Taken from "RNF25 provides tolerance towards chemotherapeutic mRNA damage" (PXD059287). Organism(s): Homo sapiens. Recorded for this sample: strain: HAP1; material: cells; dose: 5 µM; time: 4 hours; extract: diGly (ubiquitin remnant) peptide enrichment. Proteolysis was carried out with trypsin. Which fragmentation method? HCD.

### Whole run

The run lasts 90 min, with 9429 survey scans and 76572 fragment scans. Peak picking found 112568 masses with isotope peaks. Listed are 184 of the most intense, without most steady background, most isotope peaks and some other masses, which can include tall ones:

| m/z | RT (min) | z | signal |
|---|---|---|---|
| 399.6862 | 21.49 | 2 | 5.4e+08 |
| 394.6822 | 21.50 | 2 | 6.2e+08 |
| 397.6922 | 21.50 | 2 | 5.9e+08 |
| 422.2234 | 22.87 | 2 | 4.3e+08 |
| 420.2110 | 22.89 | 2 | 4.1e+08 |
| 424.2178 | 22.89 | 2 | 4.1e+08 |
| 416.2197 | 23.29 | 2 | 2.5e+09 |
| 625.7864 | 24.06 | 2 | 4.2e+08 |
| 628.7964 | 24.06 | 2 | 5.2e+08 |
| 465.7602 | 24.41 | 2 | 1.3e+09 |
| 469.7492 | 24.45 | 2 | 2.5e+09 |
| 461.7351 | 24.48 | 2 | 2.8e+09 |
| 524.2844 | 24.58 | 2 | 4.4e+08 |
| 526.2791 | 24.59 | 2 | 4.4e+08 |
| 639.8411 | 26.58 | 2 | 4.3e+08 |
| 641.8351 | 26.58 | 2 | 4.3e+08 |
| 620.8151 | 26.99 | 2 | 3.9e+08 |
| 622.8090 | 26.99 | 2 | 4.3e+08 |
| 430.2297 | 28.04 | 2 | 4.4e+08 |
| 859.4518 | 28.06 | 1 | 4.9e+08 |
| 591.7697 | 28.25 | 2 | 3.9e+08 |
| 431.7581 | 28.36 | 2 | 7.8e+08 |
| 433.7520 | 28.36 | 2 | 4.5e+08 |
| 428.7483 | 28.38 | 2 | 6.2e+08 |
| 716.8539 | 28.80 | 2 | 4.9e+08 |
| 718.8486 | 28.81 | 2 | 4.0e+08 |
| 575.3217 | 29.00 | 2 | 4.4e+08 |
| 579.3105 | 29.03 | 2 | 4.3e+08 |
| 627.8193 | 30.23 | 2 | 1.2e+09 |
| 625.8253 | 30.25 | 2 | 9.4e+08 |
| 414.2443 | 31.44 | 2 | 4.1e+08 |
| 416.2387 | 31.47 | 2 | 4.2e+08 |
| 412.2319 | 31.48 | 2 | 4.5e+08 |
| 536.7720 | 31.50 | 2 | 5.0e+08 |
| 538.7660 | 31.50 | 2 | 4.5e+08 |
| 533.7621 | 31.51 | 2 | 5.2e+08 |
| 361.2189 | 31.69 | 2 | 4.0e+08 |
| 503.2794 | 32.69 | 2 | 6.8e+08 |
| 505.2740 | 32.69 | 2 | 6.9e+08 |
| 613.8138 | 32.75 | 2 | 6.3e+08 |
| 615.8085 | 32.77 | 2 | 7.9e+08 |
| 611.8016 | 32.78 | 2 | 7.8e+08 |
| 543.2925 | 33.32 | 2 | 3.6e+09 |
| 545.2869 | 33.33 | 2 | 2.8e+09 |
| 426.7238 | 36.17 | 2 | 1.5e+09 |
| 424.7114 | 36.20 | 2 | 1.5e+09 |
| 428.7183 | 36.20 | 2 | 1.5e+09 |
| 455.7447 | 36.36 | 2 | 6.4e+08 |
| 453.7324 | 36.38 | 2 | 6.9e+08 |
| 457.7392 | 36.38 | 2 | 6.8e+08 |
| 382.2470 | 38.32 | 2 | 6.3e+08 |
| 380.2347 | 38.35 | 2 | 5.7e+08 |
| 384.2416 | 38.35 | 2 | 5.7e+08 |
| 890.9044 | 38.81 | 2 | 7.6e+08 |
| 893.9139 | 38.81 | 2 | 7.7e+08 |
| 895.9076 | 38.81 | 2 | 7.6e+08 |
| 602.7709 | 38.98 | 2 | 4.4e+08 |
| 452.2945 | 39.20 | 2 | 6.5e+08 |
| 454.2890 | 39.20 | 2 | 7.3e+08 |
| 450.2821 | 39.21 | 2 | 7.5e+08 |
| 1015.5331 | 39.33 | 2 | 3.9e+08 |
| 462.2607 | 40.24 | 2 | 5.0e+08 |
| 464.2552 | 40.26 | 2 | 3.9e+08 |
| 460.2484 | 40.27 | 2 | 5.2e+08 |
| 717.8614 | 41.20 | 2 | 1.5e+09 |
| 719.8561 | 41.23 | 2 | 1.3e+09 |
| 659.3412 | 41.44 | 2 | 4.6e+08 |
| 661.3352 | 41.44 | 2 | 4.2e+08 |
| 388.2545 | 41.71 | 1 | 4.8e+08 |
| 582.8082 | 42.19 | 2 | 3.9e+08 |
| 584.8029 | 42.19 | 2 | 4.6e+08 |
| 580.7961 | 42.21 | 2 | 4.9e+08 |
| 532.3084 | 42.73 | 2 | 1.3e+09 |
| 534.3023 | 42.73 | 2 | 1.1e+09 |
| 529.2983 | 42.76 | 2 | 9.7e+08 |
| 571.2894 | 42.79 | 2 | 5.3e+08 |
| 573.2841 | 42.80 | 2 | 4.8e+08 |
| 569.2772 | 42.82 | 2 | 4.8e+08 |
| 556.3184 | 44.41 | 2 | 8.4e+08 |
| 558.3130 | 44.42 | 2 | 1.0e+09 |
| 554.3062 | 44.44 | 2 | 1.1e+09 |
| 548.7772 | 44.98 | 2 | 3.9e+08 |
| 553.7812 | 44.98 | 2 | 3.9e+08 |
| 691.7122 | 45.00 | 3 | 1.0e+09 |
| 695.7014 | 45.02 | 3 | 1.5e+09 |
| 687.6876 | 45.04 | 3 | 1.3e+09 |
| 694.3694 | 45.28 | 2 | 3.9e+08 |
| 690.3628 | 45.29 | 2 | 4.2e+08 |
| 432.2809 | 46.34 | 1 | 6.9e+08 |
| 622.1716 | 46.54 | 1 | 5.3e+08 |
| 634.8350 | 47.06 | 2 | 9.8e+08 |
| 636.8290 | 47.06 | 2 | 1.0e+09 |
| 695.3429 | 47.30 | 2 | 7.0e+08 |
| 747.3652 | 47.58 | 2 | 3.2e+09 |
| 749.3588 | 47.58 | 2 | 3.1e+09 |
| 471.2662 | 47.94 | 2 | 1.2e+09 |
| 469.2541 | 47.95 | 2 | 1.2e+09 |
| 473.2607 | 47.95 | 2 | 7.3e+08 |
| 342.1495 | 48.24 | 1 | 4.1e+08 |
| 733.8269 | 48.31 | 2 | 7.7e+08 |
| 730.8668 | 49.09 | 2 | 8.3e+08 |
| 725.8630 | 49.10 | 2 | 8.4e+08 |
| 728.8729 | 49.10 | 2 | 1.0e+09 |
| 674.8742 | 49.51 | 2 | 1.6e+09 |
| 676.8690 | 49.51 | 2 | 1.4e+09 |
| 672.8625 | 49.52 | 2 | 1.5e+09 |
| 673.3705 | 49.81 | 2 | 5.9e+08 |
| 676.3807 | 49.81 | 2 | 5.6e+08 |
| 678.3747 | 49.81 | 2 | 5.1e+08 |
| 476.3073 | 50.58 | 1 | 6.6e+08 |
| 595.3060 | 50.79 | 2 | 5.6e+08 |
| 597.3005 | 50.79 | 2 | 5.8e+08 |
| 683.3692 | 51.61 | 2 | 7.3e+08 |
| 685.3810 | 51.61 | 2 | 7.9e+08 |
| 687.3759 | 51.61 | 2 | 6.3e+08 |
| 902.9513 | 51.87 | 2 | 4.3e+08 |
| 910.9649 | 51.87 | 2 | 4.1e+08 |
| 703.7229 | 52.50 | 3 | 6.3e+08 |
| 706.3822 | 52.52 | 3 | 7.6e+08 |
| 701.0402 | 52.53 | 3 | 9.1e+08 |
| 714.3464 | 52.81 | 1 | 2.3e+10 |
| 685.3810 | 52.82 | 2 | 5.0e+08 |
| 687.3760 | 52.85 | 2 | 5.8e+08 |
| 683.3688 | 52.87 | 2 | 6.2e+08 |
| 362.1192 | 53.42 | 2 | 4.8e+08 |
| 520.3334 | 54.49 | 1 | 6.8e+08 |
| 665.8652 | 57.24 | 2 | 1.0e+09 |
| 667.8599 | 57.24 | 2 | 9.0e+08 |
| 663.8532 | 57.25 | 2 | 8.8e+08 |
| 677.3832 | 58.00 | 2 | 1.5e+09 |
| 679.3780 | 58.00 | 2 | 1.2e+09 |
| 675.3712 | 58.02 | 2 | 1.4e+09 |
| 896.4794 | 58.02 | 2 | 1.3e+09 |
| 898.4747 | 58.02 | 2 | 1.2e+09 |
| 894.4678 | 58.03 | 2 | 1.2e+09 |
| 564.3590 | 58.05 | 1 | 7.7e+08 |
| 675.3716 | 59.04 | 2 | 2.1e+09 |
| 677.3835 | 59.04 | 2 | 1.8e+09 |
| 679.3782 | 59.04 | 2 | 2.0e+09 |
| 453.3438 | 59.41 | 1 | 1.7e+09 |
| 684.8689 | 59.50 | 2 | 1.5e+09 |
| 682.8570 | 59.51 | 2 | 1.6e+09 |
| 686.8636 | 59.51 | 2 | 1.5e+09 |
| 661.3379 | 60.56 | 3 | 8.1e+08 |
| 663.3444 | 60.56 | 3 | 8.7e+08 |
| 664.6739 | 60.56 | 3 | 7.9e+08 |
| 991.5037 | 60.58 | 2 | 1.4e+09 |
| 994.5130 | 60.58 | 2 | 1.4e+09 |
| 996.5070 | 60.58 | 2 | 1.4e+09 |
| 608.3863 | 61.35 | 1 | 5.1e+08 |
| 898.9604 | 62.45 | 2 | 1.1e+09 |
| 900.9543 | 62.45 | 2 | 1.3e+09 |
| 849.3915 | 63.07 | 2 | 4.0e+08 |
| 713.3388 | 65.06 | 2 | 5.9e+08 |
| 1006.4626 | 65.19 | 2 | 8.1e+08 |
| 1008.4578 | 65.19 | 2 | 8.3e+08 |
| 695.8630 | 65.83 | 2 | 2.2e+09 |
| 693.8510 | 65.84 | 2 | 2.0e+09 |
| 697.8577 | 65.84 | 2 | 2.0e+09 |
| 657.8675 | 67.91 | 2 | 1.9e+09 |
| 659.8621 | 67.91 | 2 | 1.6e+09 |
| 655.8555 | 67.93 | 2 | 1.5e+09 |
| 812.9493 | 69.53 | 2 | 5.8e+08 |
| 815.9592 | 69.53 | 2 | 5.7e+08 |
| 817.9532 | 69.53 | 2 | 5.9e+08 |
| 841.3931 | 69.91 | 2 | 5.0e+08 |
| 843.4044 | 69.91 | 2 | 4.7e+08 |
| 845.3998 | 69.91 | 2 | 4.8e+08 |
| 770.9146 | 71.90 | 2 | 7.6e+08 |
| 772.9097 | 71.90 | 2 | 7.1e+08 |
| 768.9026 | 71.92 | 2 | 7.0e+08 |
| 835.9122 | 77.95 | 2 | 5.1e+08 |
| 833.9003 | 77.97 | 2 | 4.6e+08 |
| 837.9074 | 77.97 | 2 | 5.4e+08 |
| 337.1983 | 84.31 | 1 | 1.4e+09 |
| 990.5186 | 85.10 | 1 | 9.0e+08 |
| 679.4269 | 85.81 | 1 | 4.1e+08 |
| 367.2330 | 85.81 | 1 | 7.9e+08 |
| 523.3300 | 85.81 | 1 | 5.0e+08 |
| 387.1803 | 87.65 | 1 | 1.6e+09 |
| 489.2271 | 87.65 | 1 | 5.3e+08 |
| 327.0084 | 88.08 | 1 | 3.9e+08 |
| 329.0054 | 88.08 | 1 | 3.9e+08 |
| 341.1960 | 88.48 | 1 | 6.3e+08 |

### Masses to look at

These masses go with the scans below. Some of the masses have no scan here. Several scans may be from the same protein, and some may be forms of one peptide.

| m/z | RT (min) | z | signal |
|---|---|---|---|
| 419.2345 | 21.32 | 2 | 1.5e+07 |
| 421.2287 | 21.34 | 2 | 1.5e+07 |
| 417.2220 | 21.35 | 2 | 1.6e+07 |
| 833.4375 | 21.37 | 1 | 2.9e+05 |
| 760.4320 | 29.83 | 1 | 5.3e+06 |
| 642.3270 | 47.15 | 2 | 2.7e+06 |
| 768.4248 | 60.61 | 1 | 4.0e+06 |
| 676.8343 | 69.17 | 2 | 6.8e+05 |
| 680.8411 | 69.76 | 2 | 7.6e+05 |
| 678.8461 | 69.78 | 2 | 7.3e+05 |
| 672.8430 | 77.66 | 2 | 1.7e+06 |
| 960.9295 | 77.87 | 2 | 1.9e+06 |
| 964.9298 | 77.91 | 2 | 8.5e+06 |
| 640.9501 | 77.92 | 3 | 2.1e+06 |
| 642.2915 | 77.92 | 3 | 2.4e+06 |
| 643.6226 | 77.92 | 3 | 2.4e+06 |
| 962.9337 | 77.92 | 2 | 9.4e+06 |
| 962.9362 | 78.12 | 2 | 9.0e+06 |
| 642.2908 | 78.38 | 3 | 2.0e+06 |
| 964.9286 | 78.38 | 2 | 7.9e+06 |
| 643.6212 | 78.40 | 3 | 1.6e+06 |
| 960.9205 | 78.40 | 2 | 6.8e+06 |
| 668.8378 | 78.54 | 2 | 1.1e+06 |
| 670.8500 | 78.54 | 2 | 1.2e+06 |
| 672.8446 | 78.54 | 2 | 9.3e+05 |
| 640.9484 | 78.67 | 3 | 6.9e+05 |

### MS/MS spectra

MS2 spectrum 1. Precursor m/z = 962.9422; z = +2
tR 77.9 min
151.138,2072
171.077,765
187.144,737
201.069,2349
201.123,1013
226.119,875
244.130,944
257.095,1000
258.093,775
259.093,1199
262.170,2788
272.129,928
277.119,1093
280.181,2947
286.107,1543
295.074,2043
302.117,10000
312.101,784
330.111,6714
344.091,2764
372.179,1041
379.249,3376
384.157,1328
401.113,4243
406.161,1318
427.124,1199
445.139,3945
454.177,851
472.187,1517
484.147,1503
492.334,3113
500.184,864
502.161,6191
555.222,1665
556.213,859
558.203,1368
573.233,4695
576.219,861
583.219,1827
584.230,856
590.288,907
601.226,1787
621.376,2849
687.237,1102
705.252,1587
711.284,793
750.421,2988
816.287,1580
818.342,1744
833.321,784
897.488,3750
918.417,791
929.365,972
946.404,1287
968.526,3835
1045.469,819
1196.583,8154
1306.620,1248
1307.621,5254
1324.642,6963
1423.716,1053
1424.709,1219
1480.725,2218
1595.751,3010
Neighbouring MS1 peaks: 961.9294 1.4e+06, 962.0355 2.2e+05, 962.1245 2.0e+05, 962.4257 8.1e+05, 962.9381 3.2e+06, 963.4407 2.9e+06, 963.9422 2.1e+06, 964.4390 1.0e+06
First choice: TC[+125.0477]DGVQC[+125.0477]AFEELVEK[+4.0251] (0.90)
Source protein: Ras-related protein Rab-18 (RAB18, Q9NP72)
Assigned peaks:
151.138  y1
259.093  EE internal
262.170  y2-18
277.119  FE internal
280.181  y2
302.117  a2
312.101  b2-18
330.111  b2
344.091  C[+125.0477]D internal
372.179  EEL internal
379.249  y3
401.113  C[+125.0477]DG internal
406.161  FEE internal
427.124  b3-18
445.139  b3
484.147  b4-18
492.334  y4
500.184  C[+125.0477]DGV internal
502.161  b4
573.233  a5
583.219  b5-18
601.226  b5
621.376  y5
711.284  b6-18
750.421  y6
897.488  y7
968.526  y8
1196.583  y9
1306.620  y10-18
1307.621  y10-17
1324.642  y10
1423.716  y11
1424.709  y11 isotope
1480.725  y12
1595.751  y13

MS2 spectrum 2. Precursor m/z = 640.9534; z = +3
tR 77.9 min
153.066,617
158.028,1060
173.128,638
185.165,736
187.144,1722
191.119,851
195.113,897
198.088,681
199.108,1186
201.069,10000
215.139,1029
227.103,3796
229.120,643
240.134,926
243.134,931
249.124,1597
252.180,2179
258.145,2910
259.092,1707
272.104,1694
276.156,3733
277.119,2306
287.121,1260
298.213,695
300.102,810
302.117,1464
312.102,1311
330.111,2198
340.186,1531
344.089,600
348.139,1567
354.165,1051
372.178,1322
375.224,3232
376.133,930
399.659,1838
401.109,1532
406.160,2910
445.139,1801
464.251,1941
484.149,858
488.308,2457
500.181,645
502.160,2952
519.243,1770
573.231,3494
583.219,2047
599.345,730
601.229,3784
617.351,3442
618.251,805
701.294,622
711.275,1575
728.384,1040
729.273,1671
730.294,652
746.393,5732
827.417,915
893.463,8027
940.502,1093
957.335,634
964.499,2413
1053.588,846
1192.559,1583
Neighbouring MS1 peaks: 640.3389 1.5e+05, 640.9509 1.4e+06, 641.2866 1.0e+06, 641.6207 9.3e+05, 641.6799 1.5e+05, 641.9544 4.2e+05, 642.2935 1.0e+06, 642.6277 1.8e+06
Against scan 1, the neutral mass is about 4.03 Da lighter. Recurring here: scan 1's b2, b3, b4 and b5. Moved by the same mass: that scan's y2 to 276.156, y3 to 375.224, y4 to 488.308, y5 to 617.351, y6 to 746.393.
First choice: TC[+125.0477]DGVQC[+125.0477]AFEELVEK (0.90)
Source protein: Ras-related protein Rab-18 (RAB18, Q9NP72)
Assigned peaks:
215.139  EL-28 internal
229.120  VE internal
243.134  EL internal
249.124  FE-28 internal
258.145  y2-18
259.092  EE internal
276.156  y2
277.119  FE internal
300.102  C[+125.0477]A internal
302.117  a2
312.102  b2-18
330.111  b2
344.089  C[+125.0477]D internal
354.165  EEL-18 internal
372.178  EEL internal
375.224  y3
406.160  FEE internal
445.139  b3
484.149  b4-18
488.308  y4
500.181  C[+125.0477]DGV internal
502.160  b4
519.243  FEEL internal
573.231  a5
583.219  b5-18
599.345  y5-18
601.229  b5
617.351  y5
711.275  b6-18
728.384  y6-18
746.393  y6
893.463  y7
957.335  b7
964.499  y8
1192.559  y9

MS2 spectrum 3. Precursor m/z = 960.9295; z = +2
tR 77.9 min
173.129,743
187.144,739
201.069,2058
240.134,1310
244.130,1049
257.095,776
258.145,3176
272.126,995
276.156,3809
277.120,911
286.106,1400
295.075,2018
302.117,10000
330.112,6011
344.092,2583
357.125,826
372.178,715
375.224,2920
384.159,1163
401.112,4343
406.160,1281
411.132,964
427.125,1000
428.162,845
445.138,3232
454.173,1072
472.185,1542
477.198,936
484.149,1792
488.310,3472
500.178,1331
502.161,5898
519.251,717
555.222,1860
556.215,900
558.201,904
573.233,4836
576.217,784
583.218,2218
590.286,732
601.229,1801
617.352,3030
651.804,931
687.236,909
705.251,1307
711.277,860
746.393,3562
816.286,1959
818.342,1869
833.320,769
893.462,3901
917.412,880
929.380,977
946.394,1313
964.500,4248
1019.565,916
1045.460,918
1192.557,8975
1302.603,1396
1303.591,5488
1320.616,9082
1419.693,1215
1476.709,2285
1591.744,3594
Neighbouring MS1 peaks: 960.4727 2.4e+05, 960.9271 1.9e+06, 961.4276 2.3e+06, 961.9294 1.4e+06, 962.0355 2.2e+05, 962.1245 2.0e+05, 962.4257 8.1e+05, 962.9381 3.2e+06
The same neutral mass as scan 2, in a different charge state and at about the same time. Shared peaks include that scan's y2, y3, y4, y5, y6, y7, y8 and y9.
First choice: TC[+125.0477]DGVQC[+125.0477]AFEELVEK (0.90)
Source protein: Ras-related protein Rab-18 (RAB18, Q9NP72)
Assigned peaks:
258.145  y2-18
272.126  DGV internal
276.156  y2
277.120  FE internal
302.117  a2
330.112  b2
344.092  C[+125.0477]D internal
357.125  QC[+125.0477] internal
372.178  EEL internal
375.224  y3
401.112  C[+125.0477]DG internal
406.160  FEE internal
427.125  b3-18
428.162  QC[+125.0477]A internal
445.138  b3
477.198  AFEE internal
484.149  b4-18
488.310  y4
502.161  b4
573.233  a5
576.217  C[+125.0477]AFE internal
583.218  b5-18
601.229  b5
617.352  y5
651.804  y10-18^2
711.277  b6-18
746.393  y6
893.462  y7
964.500  y8
1192.557  y9
1302.603  y10-18
1303.591  y10-17
1320.616  y10
1419.693  y11
1476.709  y12
1591.744  y13

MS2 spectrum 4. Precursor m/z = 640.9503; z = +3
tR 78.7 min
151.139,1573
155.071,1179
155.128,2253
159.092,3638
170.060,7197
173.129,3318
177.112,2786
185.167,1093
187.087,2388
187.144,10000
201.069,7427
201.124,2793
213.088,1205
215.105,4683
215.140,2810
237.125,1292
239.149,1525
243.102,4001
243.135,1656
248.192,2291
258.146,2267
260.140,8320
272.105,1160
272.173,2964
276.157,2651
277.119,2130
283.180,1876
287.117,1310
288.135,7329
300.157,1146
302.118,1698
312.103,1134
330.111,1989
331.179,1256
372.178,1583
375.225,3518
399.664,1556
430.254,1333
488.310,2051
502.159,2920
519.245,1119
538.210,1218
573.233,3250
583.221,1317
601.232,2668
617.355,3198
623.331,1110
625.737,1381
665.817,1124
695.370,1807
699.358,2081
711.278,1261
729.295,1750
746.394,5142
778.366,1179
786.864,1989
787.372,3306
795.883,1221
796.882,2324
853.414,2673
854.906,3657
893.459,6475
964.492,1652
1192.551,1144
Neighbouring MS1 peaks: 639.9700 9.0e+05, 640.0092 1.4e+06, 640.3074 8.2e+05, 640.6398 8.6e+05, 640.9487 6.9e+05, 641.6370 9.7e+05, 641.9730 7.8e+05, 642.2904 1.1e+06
The same precursor as scan 2. Recurring here: scan 2's y2, y3, y4, y5, y6, y7, y8 and y9.
First choice: TC[+125.0477]DGVQC[+125.0477]AFEELVEK (0.90)
Source protein: Ras-related protein Rab-18 (RAB18, Q9NP72)
Assigned peaks:
258.146  y2-18
276.157  y2
302.118  a2
312.103  b2-18
330.111  b2
372.178  EEL internal
375.225  y3
488.310  y4
502.159  b4
519.245  FEEL internal
573.233  a5
583.221  b5-18
601.232  b5
617.355  y5
711.278  b6-18
729.295  b6
746.394  y6
787.372  y13-18^2
893.459  y7
964.492  y8
1192.551  y9

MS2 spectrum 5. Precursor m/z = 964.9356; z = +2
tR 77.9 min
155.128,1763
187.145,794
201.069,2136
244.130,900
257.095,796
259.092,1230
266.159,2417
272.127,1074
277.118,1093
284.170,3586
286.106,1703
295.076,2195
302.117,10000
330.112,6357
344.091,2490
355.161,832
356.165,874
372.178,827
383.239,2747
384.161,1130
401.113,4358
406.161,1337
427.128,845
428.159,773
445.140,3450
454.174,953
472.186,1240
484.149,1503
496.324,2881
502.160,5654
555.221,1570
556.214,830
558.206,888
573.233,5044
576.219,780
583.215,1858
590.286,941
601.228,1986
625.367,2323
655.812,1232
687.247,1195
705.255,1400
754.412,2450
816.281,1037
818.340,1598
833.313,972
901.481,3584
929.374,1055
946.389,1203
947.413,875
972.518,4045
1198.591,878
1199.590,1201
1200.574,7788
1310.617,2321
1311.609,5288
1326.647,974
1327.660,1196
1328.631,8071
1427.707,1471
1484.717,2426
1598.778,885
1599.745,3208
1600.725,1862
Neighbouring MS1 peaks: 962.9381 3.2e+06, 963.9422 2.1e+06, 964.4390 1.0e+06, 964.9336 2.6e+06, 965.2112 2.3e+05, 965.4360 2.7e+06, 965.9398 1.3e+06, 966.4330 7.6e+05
Relative to scan 3, this peptide measures about 8.01 Da heavier. Recurring here: scan 3's b2, b3, b4 and b5. Moved by the same mass: scan 3's y2 to 284.170, y3 to 383.239, y4 to 496.324, y5 to 625.367, y6 to 754.412.
First choice: TC[+125.0477]DGVQC[+125.0477]AFEELVEK[+8.0142] (0.90)
Source protein: Ras-related protein Rab-18 (RAB18, Q9NP72)
Assigned peaks:
155.128  y1
259.092  EE internal
266.159  y2-18
272.127  DGV internal
277.118  FE internal
284.170  y2
302.117  a2
330.112  b2
344.091  C[+125.0477]D internal
372.178  EEL internal
383.239  y3
401.113  C[+125.0477]DG internal
406.161  FEE internal
427.128  b3-18
428.159  QC[+125.0477]A internal
445.140  b3
484.149  b4-18
496.324  y4
502.160  b4
573.233  a5
583.215  b5-18
601.228  b5
625.367  y5
655.812  y10-18^2
754.412  y6
901.481  y7
972.518  y8
1200.574  y9
1310.617  y10-18
1311.609  y10-17
1328.631  y10
1427.707  y11
1484.717  y12
1599.745  y13

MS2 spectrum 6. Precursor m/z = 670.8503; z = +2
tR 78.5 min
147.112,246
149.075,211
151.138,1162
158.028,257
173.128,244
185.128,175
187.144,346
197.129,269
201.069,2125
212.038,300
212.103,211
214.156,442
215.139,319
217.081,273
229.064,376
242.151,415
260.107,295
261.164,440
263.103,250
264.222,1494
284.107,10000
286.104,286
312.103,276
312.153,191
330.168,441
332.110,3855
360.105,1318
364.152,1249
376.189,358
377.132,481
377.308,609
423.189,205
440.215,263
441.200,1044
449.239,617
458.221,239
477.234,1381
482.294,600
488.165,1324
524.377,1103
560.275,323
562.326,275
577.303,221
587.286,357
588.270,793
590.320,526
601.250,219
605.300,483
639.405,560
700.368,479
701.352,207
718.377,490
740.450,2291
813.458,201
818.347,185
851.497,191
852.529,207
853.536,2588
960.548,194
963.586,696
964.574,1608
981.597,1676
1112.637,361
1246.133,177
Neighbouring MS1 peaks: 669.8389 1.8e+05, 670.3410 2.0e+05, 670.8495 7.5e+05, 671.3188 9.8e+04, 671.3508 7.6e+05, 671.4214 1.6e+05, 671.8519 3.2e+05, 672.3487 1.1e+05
First choice: C[+125.0477]MQLTDFILK[+4.0251] (0.90)
Source protein: Large ribosomal subunit protein eL14 (RPL14, P50914)
Assigned peaks:
151.138  y1
187.144  LT-28 internal
197.129  LT-18 internal
201.069  a1
214.156  QL-28 internal
215.139  LT internal
217.081  TD internal
242.151  QL internal
260.107  MQ internal
263.103  DF internal
264.222  y2
330.168  LTD internal
332.110  a2
360.105  b2
364.152  TDF internal
376.189  DFI internal
377.308  y3
477.234  LTDF internal
482.294  y8-18^2
488.165  b3
524.377  y4
601.250  b4
639.405  y5
740.450  y6
853.536  y7
963.586  y8-18
964.574  y8-17
981.597  y8
1112.637  y9

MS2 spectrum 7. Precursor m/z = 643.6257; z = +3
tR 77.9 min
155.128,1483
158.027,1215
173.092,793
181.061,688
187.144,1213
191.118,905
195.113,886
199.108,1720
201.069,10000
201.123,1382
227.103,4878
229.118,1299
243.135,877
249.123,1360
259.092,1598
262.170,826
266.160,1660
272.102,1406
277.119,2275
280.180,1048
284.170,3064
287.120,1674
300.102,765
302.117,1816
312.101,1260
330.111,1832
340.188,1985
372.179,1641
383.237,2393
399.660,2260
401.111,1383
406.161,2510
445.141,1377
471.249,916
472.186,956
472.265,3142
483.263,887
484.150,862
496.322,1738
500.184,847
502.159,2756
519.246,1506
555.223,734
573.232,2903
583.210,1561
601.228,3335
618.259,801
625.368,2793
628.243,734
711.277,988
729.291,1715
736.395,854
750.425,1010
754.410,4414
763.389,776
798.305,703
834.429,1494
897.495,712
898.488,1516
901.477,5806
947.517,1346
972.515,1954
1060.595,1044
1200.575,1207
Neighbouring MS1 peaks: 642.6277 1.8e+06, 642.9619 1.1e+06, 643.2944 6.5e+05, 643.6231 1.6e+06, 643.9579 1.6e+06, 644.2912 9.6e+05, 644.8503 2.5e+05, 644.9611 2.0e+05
Same neutral mass as scan 5, at another charge and at about the same time. Shared peaks include scan 5's y2, y3, y4, y5, y6, y7, y8 and y9.
First choice: TC[+125.0477]DGVQC[+125.0477]AFEELVEK[+8.0142] (0.90)
Source protein: Ras-related protein Rab-18 (RAB18, Q9NP72)
Assigned peaks:
155.128  y1
266.160  y2-18
284.170  y2
302.117  a2
312.101  b2-18
330.111  b2
372.179  EEL internal
383.237  y3
401.111  C[+125.0477]DG internal
406.161  FEE internal
445.141  b3
471.249  EELV internal
484.150  b4-18
496.322  y4
500.184  C[+125.0477]DGV internal
502.159  b4
519.246  FEEL internal
573.232  a5
583.210  b5-18
601.228  b5
625.368  y5
711.277  b6-18
729.291  b6
736.395  y6-18
754.410  y6
901.477  y7
972.515  y8
1200.575  y9

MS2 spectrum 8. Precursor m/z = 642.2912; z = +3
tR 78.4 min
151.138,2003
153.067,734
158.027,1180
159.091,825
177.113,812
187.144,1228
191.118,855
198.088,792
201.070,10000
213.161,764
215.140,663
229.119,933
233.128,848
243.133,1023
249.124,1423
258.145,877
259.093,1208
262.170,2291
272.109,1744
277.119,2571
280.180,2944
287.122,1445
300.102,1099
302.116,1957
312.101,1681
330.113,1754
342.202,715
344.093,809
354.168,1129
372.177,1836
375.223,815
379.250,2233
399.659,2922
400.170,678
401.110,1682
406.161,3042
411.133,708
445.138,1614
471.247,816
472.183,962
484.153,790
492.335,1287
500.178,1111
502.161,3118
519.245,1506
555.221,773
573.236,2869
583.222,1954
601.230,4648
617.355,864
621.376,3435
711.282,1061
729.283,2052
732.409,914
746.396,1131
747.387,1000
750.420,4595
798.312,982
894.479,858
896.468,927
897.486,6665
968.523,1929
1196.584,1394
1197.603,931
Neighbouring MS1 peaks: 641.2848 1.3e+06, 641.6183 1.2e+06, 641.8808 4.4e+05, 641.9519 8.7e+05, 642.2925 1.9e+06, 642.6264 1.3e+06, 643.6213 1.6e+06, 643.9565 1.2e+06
Same neutral mass as scan 1, in a different charge state. Shared peaks include that scan's y2, y3, y4, y5, y6, y7, y8 and y9.
First choice: TC[+125.0477]DGVQC[+125.0477]AFEELVEK[+4.0251] (0.90)
Source protein: Ras-related protein Rab-18 (RAB18, Q9NP72)
Assigned peaks:
151.138  y1
213.161  LV internal
215.140  EL-28 internal
229.119  VE internal
243.133  EL internal
249.124  FE-28 internal
259.093  EE internal
262.170  y2-18
272.109  C[+125.0477]A-28 internal
277.119  FE internal
280.180  y2
300.102  C[+125.0477]A internal
302.116  a2
312.101  b2-18
330.113  b2
342.202  ELV internal
344.093  C[+125.0477]D internal
354.168  EEL-18 internal
372.177  EEL internal
379.250  y3
406.161  FEE internal
445.138  b3
471.247  EELV internal
484.153  b4-18
492.335  y4
500.178  C[+125.0477]DGV internal
502.161  b4
519.245  FEEL internal
573.236  a5
583.222  b5-18
601.230  b5
621.376  y5
711.282  b6-18
729.283  b6
732.409  y6-18
750.420  y6
897.486  y7
968.523  y8
1196.584  y9

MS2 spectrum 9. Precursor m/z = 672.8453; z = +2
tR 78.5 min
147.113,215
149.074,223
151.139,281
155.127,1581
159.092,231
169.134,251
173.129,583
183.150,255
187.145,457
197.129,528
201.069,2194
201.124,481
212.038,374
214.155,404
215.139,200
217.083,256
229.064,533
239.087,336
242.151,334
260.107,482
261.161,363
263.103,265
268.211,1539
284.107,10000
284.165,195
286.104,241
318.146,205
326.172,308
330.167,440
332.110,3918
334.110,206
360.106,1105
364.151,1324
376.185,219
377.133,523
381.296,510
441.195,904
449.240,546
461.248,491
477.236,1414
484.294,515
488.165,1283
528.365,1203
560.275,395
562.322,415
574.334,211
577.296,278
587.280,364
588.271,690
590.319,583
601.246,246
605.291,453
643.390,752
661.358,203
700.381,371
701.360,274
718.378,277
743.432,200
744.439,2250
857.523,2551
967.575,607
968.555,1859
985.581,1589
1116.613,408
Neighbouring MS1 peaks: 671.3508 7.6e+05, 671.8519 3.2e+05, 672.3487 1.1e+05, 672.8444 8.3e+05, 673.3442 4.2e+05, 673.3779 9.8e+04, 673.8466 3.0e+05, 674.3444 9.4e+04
Compared with scan 6, this peptide measures about 3.99 Da heavier. The peaks in common include that scan's b2, b3 and b4. Moved by the same mass: scan 6's y1 to 155.127, y2 to 268.211, y3 to 381.296, y4 to 528.365, y5 to 643.390.
First choice: C[+125.0477]MQLTDFILK[+8.0142] (0.90)
Source protein: Large ribosomal subunit protein eL14 (RPL14, P50914)
Assigned peaks:
155.127  y1
187.145  LT-28 internal
197.129  LT-18 internal
201.069  a1
214.155  QL-28 internal
215.139  LT internal
217.083  TD internal
242.151  QL internal
260.107  MQ internal
261.161  FI internal
263.103  DF internal
268.211  y2
330.167  LTD internal
332.110  a2
360.106  b2
364.151  TDF internal
376.185  DFI internal
381.296  y3
477.236  LTDF internal
484.294  y8-18^2
488.165  b3
528.365  y4
601.246  b4
643.390  y5
744.439  y6
857.523  y7
967.575  y8-18
968.555  y8-17
985.581  y8
1116.613  y9

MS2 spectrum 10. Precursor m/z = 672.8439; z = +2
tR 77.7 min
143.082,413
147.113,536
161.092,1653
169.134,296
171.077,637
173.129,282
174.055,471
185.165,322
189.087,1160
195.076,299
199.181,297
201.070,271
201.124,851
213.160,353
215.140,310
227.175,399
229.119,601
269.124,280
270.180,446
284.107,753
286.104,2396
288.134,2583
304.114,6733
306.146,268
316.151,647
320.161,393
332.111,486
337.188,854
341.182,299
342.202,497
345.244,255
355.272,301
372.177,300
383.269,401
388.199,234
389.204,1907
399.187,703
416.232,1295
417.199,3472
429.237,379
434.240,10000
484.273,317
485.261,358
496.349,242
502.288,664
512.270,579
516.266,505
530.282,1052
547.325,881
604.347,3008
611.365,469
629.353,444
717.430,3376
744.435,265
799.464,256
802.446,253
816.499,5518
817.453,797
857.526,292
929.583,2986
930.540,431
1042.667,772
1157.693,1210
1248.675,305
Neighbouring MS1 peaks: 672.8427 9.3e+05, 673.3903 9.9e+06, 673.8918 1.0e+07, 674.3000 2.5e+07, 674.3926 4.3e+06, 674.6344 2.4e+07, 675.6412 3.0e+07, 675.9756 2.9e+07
First choice: not identified

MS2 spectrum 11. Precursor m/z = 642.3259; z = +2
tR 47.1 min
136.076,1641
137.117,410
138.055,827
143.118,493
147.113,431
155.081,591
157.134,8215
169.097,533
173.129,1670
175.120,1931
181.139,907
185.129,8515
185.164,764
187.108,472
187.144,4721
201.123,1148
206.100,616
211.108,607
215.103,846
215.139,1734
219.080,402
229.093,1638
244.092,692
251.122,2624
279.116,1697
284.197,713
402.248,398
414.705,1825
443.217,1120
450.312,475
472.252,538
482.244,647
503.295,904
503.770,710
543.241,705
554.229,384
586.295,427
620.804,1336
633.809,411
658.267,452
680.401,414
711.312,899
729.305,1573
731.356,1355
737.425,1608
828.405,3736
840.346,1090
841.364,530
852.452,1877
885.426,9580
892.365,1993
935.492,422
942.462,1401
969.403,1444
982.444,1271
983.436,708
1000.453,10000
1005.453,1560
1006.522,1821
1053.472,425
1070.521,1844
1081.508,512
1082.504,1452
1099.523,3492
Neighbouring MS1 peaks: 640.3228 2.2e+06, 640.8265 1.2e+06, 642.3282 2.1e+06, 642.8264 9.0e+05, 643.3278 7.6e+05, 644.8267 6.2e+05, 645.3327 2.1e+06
First choice: ALVDGPC[+125.0477]TQVR (0.90)
Source protein: Large ribosomal subunit protein eL14 (RPL14, P50914)
Assigned peaks:
155.081  GP internal
157.134  a2
175.120  y1
185.129  b2
187.108  VD-28 internal
215.103  VD internal
284.197  b3
402.248  y3
414.705  y6^2
443.217  y7^2
503.295  y4
633.809  parent-17^2
731.356  y5
828.405  y6
885.426  y7
982.444  y8-18
983.436  y8-17
1000.453  y8
1081.508  y9-18
1082.504  y9-17
1099.523  y9

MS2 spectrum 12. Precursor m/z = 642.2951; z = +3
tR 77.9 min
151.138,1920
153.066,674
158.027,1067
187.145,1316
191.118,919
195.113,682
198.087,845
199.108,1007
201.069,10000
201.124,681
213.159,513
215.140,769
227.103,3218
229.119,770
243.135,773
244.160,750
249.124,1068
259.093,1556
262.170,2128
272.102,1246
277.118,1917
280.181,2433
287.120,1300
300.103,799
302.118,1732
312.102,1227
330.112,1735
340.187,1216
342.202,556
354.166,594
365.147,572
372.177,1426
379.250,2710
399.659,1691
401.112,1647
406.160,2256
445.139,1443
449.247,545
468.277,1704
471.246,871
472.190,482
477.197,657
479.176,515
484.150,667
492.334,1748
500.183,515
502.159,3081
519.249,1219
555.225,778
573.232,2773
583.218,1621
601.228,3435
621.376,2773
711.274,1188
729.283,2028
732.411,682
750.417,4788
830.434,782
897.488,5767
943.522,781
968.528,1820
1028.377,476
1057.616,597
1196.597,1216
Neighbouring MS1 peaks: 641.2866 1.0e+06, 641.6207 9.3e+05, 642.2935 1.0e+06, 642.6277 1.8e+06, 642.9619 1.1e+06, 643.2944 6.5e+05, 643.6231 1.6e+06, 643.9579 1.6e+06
Same neutral mass as scan 1, at another charge and at about the same time. The peaks in common include that scan's y1, y2, y3, y4, y5, y6, y7 and y8.
First choice: TC[+125.0477]DGVQC[+125.0477]AFEELVEK[+4.0251] (0.90)
Source protein: Ras-related protein Rab-18 (RAB18, Q9NP72)
Assigned peaks:
151.138  y1
201.124  VE-28 internal
213.159  LV internal
215.140  EL-28 internal
229.119  VE internal
243.135  EL internal
249.124  FE-28 internal
259.093  EE internal
262.170  y2-18
277.118  FE internal
280.181  y2
300.103  C[+125.0477]A internal
302.118  a2
312.102  b2-18
330.112  b2
342.202  ELV internal
354.166  EEL-18 internal
372.177  EEL internal
379.250  y3
401.112  C[+125.0477]DG internal
406.160  FEE internal
445.139  b3
449.247  y7^2
471.246  EELV internal
477.197  AFEE internal
484.150  b4-18
492.334  y4
500.183  C[+125.0477]DGV internal
502.159  b4
519.249  FEEL internal
573.232  a5
583.218  b5-18
601.228  b5
621.376  y5
711.274  b6-18
729.283  b6
732.411  y6-18
750.417  y6
897.488  y7
968.528  y8
1028.377  b8

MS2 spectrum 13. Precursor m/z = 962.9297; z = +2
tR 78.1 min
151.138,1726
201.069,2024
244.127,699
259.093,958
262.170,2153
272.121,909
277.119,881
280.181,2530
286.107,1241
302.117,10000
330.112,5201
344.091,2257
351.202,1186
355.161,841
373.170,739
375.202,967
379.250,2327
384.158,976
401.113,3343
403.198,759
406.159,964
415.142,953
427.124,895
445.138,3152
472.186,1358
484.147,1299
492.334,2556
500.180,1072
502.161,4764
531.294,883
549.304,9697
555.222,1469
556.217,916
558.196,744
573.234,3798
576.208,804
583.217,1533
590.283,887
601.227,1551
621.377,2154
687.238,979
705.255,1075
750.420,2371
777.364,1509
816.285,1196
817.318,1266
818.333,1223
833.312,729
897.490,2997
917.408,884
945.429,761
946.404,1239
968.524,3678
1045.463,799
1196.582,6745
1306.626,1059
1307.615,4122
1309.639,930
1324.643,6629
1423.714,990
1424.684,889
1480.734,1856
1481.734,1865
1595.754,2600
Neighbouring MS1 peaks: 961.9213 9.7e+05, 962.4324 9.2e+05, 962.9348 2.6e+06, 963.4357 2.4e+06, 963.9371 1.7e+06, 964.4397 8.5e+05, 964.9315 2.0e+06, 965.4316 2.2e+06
The same neutral mass as scan 8, in a different charge state and at about the same time. Shared peaks include that scan's y2, y3, y4, y5, y6, y7, y8 and y9.
First choice: TC[+125.0477]DGVQC[+125.0477]AFEELVEK[+4.0251] (0.90)
Source protein: Ras-related protein Rab-18 (RAB18, Q9NP72)
Assigned peaks:
151.138  y1
259.093  EE internal
262.170  y2-18
277.119  FE internal
280.181  y2
302.117  a2
330.112  b2
344.091  C[+125.0477]D internal
379.250  y3
401.113  C[+125.0477]DG internal
406.159  FEE internal
445.138  b3
484.147  b4-18
492.334  y4
500.180  C[+125.0477]DGV internal
502.161  b4
573.234  a5
583.217  b5-18
590.283  y9-17^2
601.227  b5
621.377  y5
750.420  y6
897.490  y7
968.524  y8
1196.582  y9
1306.626  y10-18
1307.615  y10-17
1324.643  y10
1423.714  y11
1480.734  y12
1481.734  y12 isotope
1595.754  y13

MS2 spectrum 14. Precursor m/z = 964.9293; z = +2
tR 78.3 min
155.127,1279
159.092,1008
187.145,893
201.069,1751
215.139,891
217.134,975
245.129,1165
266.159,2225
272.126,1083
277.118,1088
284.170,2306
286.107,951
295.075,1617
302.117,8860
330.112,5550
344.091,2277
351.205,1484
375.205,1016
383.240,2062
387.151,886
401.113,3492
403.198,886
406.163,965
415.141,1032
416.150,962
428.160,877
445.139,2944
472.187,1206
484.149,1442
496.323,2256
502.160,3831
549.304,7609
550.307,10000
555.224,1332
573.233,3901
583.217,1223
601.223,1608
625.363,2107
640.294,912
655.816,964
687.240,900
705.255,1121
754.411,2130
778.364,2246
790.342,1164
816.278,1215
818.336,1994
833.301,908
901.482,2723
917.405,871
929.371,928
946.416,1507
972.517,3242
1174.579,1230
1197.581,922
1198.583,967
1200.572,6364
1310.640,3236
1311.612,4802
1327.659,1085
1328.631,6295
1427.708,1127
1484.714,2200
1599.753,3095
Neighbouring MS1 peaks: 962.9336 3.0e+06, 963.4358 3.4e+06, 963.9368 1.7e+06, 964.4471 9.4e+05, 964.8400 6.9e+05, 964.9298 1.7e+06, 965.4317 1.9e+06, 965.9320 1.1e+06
Same neutral mass as scan 7, in a different charge state and at about the same time. Shared peaks include that scan's y2, y3, y4, y5, y6, y7, y8 and y9.
First choice: TC[+125.0477]DGVQC[+125.0477]AFEELVEK[+8.0142] (0.90)
Source protein: Ras-related protein Rab-18 (RAB18, Q9NP72)
Assigned peaks:
155.127  y1
266.159  y2-18
272.126  DGV internal
277.118  FE internal
284.170  y2
302.117  a2
330.112  b2
344.091  C[+125.0477]D internal
383.240  y3
401.113  C[+125.0477]DG internal
406.163  FEE internal
428.160  QC[+125.0477]A internal
445.139  b3
484.149  b4-18
496.323  y4
502.160  b4
573.233  a5
583.217  b5-18
601.223  b5
625.363  y5
655.816  y10-18^2
754.411  y6
901.482  y7
972.517  y8
1200.572  y9
1310.640  y10-18
1311.612  y10-17
1328.631  y10
1427.708  y11
1484.714  y12
1599.753  y13

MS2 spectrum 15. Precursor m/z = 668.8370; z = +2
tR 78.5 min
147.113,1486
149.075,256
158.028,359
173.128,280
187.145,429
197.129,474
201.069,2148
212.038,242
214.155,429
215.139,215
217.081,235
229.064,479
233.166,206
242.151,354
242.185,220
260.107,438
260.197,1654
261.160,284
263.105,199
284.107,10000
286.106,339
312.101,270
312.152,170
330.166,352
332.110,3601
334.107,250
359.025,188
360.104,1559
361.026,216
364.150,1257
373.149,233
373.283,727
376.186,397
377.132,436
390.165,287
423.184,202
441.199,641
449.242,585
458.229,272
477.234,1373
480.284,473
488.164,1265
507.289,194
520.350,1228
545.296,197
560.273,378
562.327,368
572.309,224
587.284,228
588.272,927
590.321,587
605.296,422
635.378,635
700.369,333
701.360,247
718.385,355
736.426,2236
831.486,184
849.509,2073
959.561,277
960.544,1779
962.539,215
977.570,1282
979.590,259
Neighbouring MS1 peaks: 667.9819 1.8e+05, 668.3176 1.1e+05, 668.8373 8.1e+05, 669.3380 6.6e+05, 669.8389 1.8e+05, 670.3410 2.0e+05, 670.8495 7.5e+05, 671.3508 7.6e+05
Against scan 6, the neutral mass is about 4.03 Da lighter. The peaks in common include scan 6's b2 and b3. Moved by the same mass: scan 6's y1 to 147.113, y2 to 260.197, y3 to 373.283, y4 to 520.350, y5 to 635.378.
First choice: C[+125.0477]MQLTDFILK (0.90)
Source protein: Large ribosomal subunit protein eL14 (RPL14, P50914)
Assigned peaks:
147.113  y1
187.145  LT-28 internal
197.129  LT-18 internal
201.069  a1
214.155  QL-28 internal
215.139  LT internal
217.081  TD internal
233.166  FI-28 internal
242.151  QL internal
242.185  y2-18
260.107  MQ internal
260.197  y2
261.160  FI internal
263.105  DF internal
330.166  LTD internal
332.110  a2
360.104  b2
364.150  TDF internal
373.283  y3
376.186  DFI internal
458.229  QLTD internal
477.234  LTDF internal
480.284  y8-18^2
488.164  b3
520.350  y4
635.378  y5
736.426  y6
849.509  y7
959.561  y8-18
960.544  y8-17
977.570  y8

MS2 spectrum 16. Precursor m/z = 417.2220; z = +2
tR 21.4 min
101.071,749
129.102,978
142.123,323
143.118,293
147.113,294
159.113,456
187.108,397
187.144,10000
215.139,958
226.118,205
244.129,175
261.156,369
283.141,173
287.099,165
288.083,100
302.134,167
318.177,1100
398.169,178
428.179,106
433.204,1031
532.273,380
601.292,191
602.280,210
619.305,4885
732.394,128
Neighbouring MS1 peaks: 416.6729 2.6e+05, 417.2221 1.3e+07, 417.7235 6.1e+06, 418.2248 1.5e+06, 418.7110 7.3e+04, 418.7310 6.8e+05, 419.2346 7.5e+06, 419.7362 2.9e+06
First choice: TISVDGNK (0.99)
Source protein: Ras-related protein Rab-18 (RAB18, Q9NP72)
Assigned peaks:
129.102  y1-18
147.113  y1
159.113  SV-28 internal
187.108  SV internal
187.144  a2
215.139  b2
244.129  y2-17
261.156  y2
287.099  DGN internal
302.134  SVD internal
318.177  y3
433.204  y4
532.273  y5
601.292  y6-18
602.280  y6-17
619.305  y6
732.394  y7

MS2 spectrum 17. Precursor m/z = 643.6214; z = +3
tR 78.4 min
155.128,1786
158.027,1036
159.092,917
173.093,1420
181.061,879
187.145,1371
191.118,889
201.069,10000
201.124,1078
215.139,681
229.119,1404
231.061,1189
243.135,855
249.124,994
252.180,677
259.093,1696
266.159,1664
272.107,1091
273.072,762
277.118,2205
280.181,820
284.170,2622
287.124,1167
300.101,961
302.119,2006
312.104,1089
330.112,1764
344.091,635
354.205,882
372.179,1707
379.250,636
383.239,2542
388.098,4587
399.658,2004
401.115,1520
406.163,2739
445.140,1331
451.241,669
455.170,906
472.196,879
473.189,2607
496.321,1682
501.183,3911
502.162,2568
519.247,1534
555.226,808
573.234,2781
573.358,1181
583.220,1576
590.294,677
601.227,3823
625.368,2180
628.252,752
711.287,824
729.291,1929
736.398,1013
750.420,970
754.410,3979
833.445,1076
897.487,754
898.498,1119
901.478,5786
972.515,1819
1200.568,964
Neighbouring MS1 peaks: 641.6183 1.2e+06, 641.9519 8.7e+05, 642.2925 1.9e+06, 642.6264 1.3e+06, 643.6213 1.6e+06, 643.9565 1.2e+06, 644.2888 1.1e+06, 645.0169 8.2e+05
The same neutral mass as scan 14, at another charge and at about the same time. Recurring here: scan 14's y2, y3, y4, y5, y6, y7, y8 and y9.
First choice: TC[+125.0477]DGVQC[+125.0477]AFEELVEK[+8.0142] (0.90)
Source protein: Ras-related protein Rab-18 (RAB18, Q9NP72)
Assigned peaks:
155.128  y1
266.159  y2-18
284.170  y2
302.119  a2
312.104  b2-18
330.112  b2
372.179  EEL internal
383.239  y3
401.115  C[+125.0477]DG internal
406.163  FEE internal
445.140  b3
451.241  y7^2
496.321  y4
502.162  b4
519.247  FEEL internal
573.234  a5
583.220  b5-18
601.227  b5
625.368  y5
711.287  b6-18
729.291  b6
736.398  y6-18
754.410  y6
901.478  y7
972.515  y8
1200.568  y9

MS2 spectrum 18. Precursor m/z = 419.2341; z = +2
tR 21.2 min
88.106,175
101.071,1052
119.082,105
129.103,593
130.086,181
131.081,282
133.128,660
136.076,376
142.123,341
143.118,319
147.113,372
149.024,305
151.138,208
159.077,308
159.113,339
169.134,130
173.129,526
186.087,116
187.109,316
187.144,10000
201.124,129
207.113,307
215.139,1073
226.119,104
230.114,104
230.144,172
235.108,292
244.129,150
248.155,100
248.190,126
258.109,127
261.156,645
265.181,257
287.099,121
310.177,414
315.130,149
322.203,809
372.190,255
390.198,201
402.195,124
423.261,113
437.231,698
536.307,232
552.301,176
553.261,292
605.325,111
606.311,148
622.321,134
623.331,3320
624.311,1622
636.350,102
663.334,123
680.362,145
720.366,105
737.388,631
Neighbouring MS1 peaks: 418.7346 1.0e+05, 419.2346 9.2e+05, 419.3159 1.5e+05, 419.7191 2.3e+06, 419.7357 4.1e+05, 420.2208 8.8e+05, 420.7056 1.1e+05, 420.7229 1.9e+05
Relative to scan 16, this peptide measures about 4.02 Da heavier. Recurring here: scan 16's b2. Shifted by that mass: scan 16's y1 to 151.138, y2 to 265.181, y3 to 322.203, y4 to 437.231, y6 to 623.331.
First choice: TISVDGNK(+4) (0.99)
Source protein: Ras-related protein Rab-18 (RAB18, Q9NP72)
Assigned peaks:
133.128  y1-18
151.138  y1
159.113  SV-28 internal
173.129  IS-28 internal
187.109  SV internal
187.144  a2
201.124  IS internal
215.139  b2
248.155  y2-17
265.181  y2
287.099  DGN internal
322.203  y3
437.231  y4
605.325  y6-18
623.331  y6

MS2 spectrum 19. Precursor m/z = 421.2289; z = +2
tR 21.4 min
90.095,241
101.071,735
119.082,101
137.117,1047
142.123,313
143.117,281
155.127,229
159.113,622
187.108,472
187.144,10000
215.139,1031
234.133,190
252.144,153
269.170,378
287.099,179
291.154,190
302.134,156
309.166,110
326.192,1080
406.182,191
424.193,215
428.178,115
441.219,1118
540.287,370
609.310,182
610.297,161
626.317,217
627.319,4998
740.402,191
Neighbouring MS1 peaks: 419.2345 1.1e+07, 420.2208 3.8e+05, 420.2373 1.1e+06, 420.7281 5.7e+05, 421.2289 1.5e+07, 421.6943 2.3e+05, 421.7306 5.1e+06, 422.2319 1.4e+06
Against scan 16, this peptide measures about 8.01 Da heavier. The peaks in common include that scan's b2. Moved by the same mass: that scan's y1 to 155.127, y2 to 269.170, y3 to 326.192, y4 to 441.219, y5 to 540.287.
First choice: TISVDGNK(+8) (0.99)
Source protein: Ras-related protein Rab-18 (RAB18, Q9NP72)
Assigned peaks:
137.117  y1-18
155.127  y1
159.113  SV-28 internal
187.108  SV internal
187.144  a2
215.139  b2
252.144  y2-17
269.170  y2
287.099  DGN internal
302.134  SVD internal
309.166  y3-17
326.192  y3
424.193  y4-17
441.219  y4
540.287  y5
609.310  y6-18
610.297  y6-17
627.319  y6
740.402  y7

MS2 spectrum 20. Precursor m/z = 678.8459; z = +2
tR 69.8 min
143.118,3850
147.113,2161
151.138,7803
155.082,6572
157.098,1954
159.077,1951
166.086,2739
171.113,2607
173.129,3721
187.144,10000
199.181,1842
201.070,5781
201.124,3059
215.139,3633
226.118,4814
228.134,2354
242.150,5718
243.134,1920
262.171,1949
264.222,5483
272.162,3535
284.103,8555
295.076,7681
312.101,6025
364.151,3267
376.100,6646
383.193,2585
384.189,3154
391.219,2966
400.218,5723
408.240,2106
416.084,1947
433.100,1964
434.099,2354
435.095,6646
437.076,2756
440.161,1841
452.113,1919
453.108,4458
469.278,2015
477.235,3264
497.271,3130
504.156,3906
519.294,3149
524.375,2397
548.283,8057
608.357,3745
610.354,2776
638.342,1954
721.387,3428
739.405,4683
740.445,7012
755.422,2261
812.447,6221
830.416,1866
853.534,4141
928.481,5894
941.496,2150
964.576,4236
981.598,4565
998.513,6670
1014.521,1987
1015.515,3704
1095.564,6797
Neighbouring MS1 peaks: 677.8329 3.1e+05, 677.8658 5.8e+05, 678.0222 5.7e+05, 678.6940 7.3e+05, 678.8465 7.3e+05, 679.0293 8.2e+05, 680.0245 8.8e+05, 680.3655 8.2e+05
Against scan 6, this peptide measures about 15.99 Da heavier. Recurring here: scan 6's y1, y2, y4, y6, y7 and y8. Moved by the same mass: scan 6's b2 to 376.100, b3 to 504.156.
First choice: C[+125.0477]M[+15.9949]QLTDFILK[+4.0251] (0.80)
Source protein: Large ribosomal subunit protein eL14 (RPL14, P50914), if the peptide is right
Assigned peaks:
151.138  y1
201.070  a1
264.222  y2
312.101  b2-64
364.151  TDF internal
376.100  b2
440.161  b3-64
477.235  LTDF internal
504.156  b3
524.375  y4
740.445  y6
853.534  y7
981.598  y8

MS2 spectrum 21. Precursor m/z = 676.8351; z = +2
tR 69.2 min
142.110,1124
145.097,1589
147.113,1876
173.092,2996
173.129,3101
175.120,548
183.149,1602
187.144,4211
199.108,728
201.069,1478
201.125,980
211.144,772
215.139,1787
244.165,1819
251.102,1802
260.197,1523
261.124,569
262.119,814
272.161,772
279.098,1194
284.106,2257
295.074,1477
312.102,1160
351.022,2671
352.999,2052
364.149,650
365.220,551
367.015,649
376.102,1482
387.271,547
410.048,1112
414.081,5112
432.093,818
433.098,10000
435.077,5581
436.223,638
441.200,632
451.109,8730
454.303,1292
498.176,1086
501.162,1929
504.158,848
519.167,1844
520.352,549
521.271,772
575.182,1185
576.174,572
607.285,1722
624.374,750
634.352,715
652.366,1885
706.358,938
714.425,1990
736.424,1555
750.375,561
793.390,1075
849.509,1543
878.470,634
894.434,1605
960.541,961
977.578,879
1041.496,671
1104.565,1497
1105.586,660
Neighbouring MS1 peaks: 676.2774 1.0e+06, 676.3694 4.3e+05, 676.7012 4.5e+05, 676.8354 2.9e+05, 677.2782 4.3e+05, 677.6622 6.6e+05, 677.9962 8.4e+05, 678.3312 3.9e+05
Against scan 15, the neutral mass is about 16.00 Da heavier. The peaks in common include that scan's y1, y2, y4, y6 and y7. Moved by the same mass: scan 15's b2 to 376.102, b3 to 504.158.
First choice: C[+125.0477]M[+15.9949]QLTDFILK (0.90)
Source protein: Large ribosomal subunit protein eL14 (RPL14, P50914)
Assigned peaks:
147.113  y1
201.069  a1
260.197  y2
312.102  b2-64
376.102  b2
504.158  b3
520.352  y4
736.424  y6
849.509  y7
960.541  y8-17
Apparently also in the isolation window: TAVPPGLSSLPLTSVGNTGMK (3+, m/z 676.37): b2 173.092, b3 272.161, y4 436.223, y6 607.285, y7 706.358, y8 793.390, y9 894.434, y11 1104.565

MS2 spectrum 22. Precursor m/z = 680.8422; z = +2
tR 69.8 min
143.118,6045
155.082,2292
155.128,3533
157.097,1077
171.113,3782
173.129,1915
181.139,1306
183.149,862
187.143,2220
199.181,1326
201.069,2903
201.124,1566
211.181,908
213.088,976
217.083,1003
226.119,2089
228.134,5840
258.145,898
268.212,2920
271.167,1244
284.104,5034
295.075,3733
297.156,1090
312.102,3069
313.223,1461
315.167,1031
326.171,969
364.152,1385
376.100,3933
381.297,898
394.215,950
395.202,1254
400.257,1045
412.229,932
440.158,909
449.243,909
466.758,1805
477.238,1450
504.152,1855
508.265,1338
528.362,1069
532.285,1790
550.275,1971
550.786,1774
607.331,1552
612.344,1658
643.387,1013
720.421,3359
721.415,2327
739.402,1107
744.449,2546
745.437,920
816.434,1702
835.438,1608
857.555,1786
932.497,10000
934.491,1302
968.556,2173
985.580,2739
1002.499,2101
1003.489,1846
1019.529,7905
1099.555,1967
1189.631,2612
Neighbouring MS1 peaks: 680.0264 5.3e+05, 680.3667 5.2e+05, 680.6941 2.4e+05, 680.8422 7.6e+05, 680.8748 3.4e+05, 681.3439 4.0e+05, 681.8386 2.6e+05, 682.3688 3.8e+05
Compared with scan 21, the neutral mass is about 8.01 Da heavier. Shared peaks include scan 21's b2 and b3. Moved by the same mass: scan 21's y1 to 155.128, y2 to 268.212, y4 to 528.362, y6 to 744.449.
First choice: C[+125.0477]M[+15.9949]QLTDFILK[+8.0142] (0.90)
Source protein: Large ribosomal subunit protein eL14 (RPL14, P50914)
Assigned peaks:
155.128  y1
201.069  a1
268.212  y2
312.102  b2-64
376.100  b2
381.297  y3
440.158  b3-64
504.152  b3
528.362  y4
643.387  y5
744.449  y6
968.556  y8-17
985.580  y8

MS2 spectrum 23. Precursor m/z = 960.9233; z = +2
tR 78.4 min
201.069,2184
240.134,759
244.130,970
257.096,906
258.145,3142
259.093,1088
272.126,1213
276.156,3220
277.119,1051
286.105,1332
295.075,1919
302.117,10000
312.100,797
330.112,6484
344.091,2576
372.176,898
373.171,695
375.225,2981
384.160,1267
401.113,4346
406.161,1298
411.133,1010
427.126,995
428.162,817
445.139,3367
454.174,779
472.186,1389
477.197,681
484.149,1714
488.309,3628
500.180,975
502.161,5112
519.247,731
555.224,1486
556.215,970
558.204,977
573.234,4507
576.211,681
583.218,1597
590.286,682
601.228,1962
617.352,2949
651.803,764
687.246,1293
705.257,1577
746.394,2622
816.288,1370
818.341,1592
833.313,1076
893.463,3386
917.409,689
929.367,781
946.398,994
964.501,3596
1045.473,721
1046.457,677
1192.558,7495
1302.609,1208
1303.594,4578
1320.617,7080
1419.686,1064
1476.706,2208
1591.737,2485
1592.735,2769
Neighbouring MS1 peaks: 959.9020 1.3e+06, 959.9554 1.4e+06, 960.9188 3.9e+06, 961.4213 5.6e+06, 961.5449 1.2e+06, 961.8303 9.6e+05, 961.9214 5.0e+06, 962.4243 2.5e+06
The same neutral mass as scan 4, in a different charge state and at about the same time. The peaks in common include scan 4's y2, y3, y4, y5, y6, y7, y8 and y9.
First choice: TC[+125.0477]DGVQC[+125.0477]AFEELVEK (0.90)
Source protein: Ras-related protein Rab-18 (RAB18, Q9NP72)
Assigned peaks:
258.145  y2-18
259.093  EE internal
272.126  DGV internal
276.156  y2
277.119  FE internal
302.117  a2
312.100  b2-18
330.112  b2
344.091  C[+125.0477]D internal
372.176  EEL internal
375.225  y3
401.113  C[+125.0477]DG internal
406.161  FEE internal
427.126  b3-18
428.162  QC[+125.0477]A internal
445.139  b3
477.197  AFEE internal
484.149  b4-18
488.309  y4
500.180  C[+125.0477]DGV internal
502.161  b4
519.247  FEEL internal
573.234  a5
576.211  C[+125.0477]AFE internal
583.218  b5-18
601.228  b5
617.352  y5
651.803  y10-18^2
746.394  y6
893.463  y7
964.501  y8
1192.558  y9
1302.609  y10-18
1303.594  y10-17
1320.617  y10
1419.686  y11
1476.706  y12
1591.737  y13
1592.735  y13 isotope

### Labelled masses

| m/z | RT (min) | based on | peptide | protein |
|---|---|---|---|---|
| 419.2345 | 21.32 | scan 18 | TISVDGNK(+4) | RAB18 |
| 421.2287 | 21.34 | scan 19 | TISVDGNK(+8) | RAB18 |
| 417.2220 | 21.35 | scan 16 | TISVDGNK | RAB18 |
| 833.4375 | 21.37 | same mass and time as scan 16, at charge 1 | TISVDGNK | RAB18 |
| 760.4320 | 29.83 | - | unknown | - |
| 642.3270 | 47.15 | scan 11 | ALVDGPC[+125.0477]TQVR | RPL14 |
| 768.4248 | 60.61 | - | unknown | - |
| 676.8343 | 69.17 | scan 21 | C[+125.0477]M[+15.9949]QLTDFILK | RPL14 |
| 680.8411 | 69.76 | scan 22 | C[+125.0477]M[+15.9949]QLTDFILK[+8.0142] | RPL14 |
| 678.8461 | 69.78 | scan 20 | C[+125.0477]M[+15.9949]QLTDFILK[+4.0251] (uncertain) | RPL14, if the peptide is right |
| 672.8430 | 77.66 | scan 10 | unknown | - |
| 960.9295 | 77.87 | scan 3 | TC[+125.0477]DGVQC[+125.0477]AFEELVEK | RAB18 |
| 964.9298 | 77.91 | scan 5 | TC[+125.0477]DGVQC[+125.0477]AFEELVEK[+8.0142] | RAB18 |
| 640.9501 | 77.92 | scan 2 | TC[+125.0477]DGVQC[+125.0477]AFEELVEK | RAB18 |
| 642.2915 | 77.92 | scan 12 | TC[+125.0477]DGVQC[+125.0477]AFEELVEK[+4.0251] | RAB18 |
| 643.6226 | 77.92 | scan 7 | TC[+125.0477]DGVQC[+125.0477]AFEELVEK[+8.0142] | RAB18 |
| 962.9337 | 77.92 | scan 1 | TC[+125.0477]DGVQC[+125.0477]AFEELVEK[+4.0251] | RAB18 |
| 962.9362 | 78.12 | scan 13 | TC[+125.0477]DGVQC[+125.0477]AFEELVEK[+4.0251] | RAB18 |
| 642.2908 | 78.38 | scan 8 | TC[+125.0477]DGVQC[+125.0477]AFEELVEK[+4.0251] | RAB18 |
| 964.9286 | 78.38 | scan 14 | TC[+125.0477]DGVQC[+125.0477]AFEELVEK[+8.0142] | RAB18 |
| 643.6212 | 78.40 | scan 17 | TC[+125.0477]DGVQC[+125.0477]AFEELVEK[+8.0142] | RAB18 |
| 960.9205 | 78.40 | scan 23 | TC[+125.0477]DGVQC[+125.0477]AFEELVEK | RAB18 |
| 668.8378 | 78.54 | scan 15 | C[+125.0477]MQLTDFILK | RPL14 |
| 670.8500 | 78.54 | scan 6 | C[+125.0477]MQLTDFILK[+4.0251] | RPL14 |
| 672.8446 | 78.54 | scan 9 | C[+125.0477]MQLTDFILK[+8.0142] | RPL14 |
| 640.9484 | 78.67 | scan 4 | TC[+125.0477]DGVQC[+125.0477]AFEELVEK | RAB18 |

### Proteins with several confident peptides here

- Scans 1, 2, 3, 4, 5, 7, 8, 12, 13, 14, 16, 17, 18, 19 and 23: 2 peptides of Ras-related protein Rab-18 (RAB18, Q9NP72). These scans cover residues 49-56 and 154-168 of its 206 residues.
- Scans 6, 9, 11, 15, 21 and 22: 2 peptides of Large ribosomal subunit protein eL14 (RPL14, P50914). These scans cover residues 36-46 and 54-63 of its 215 residues. Scan 20 may belong here too.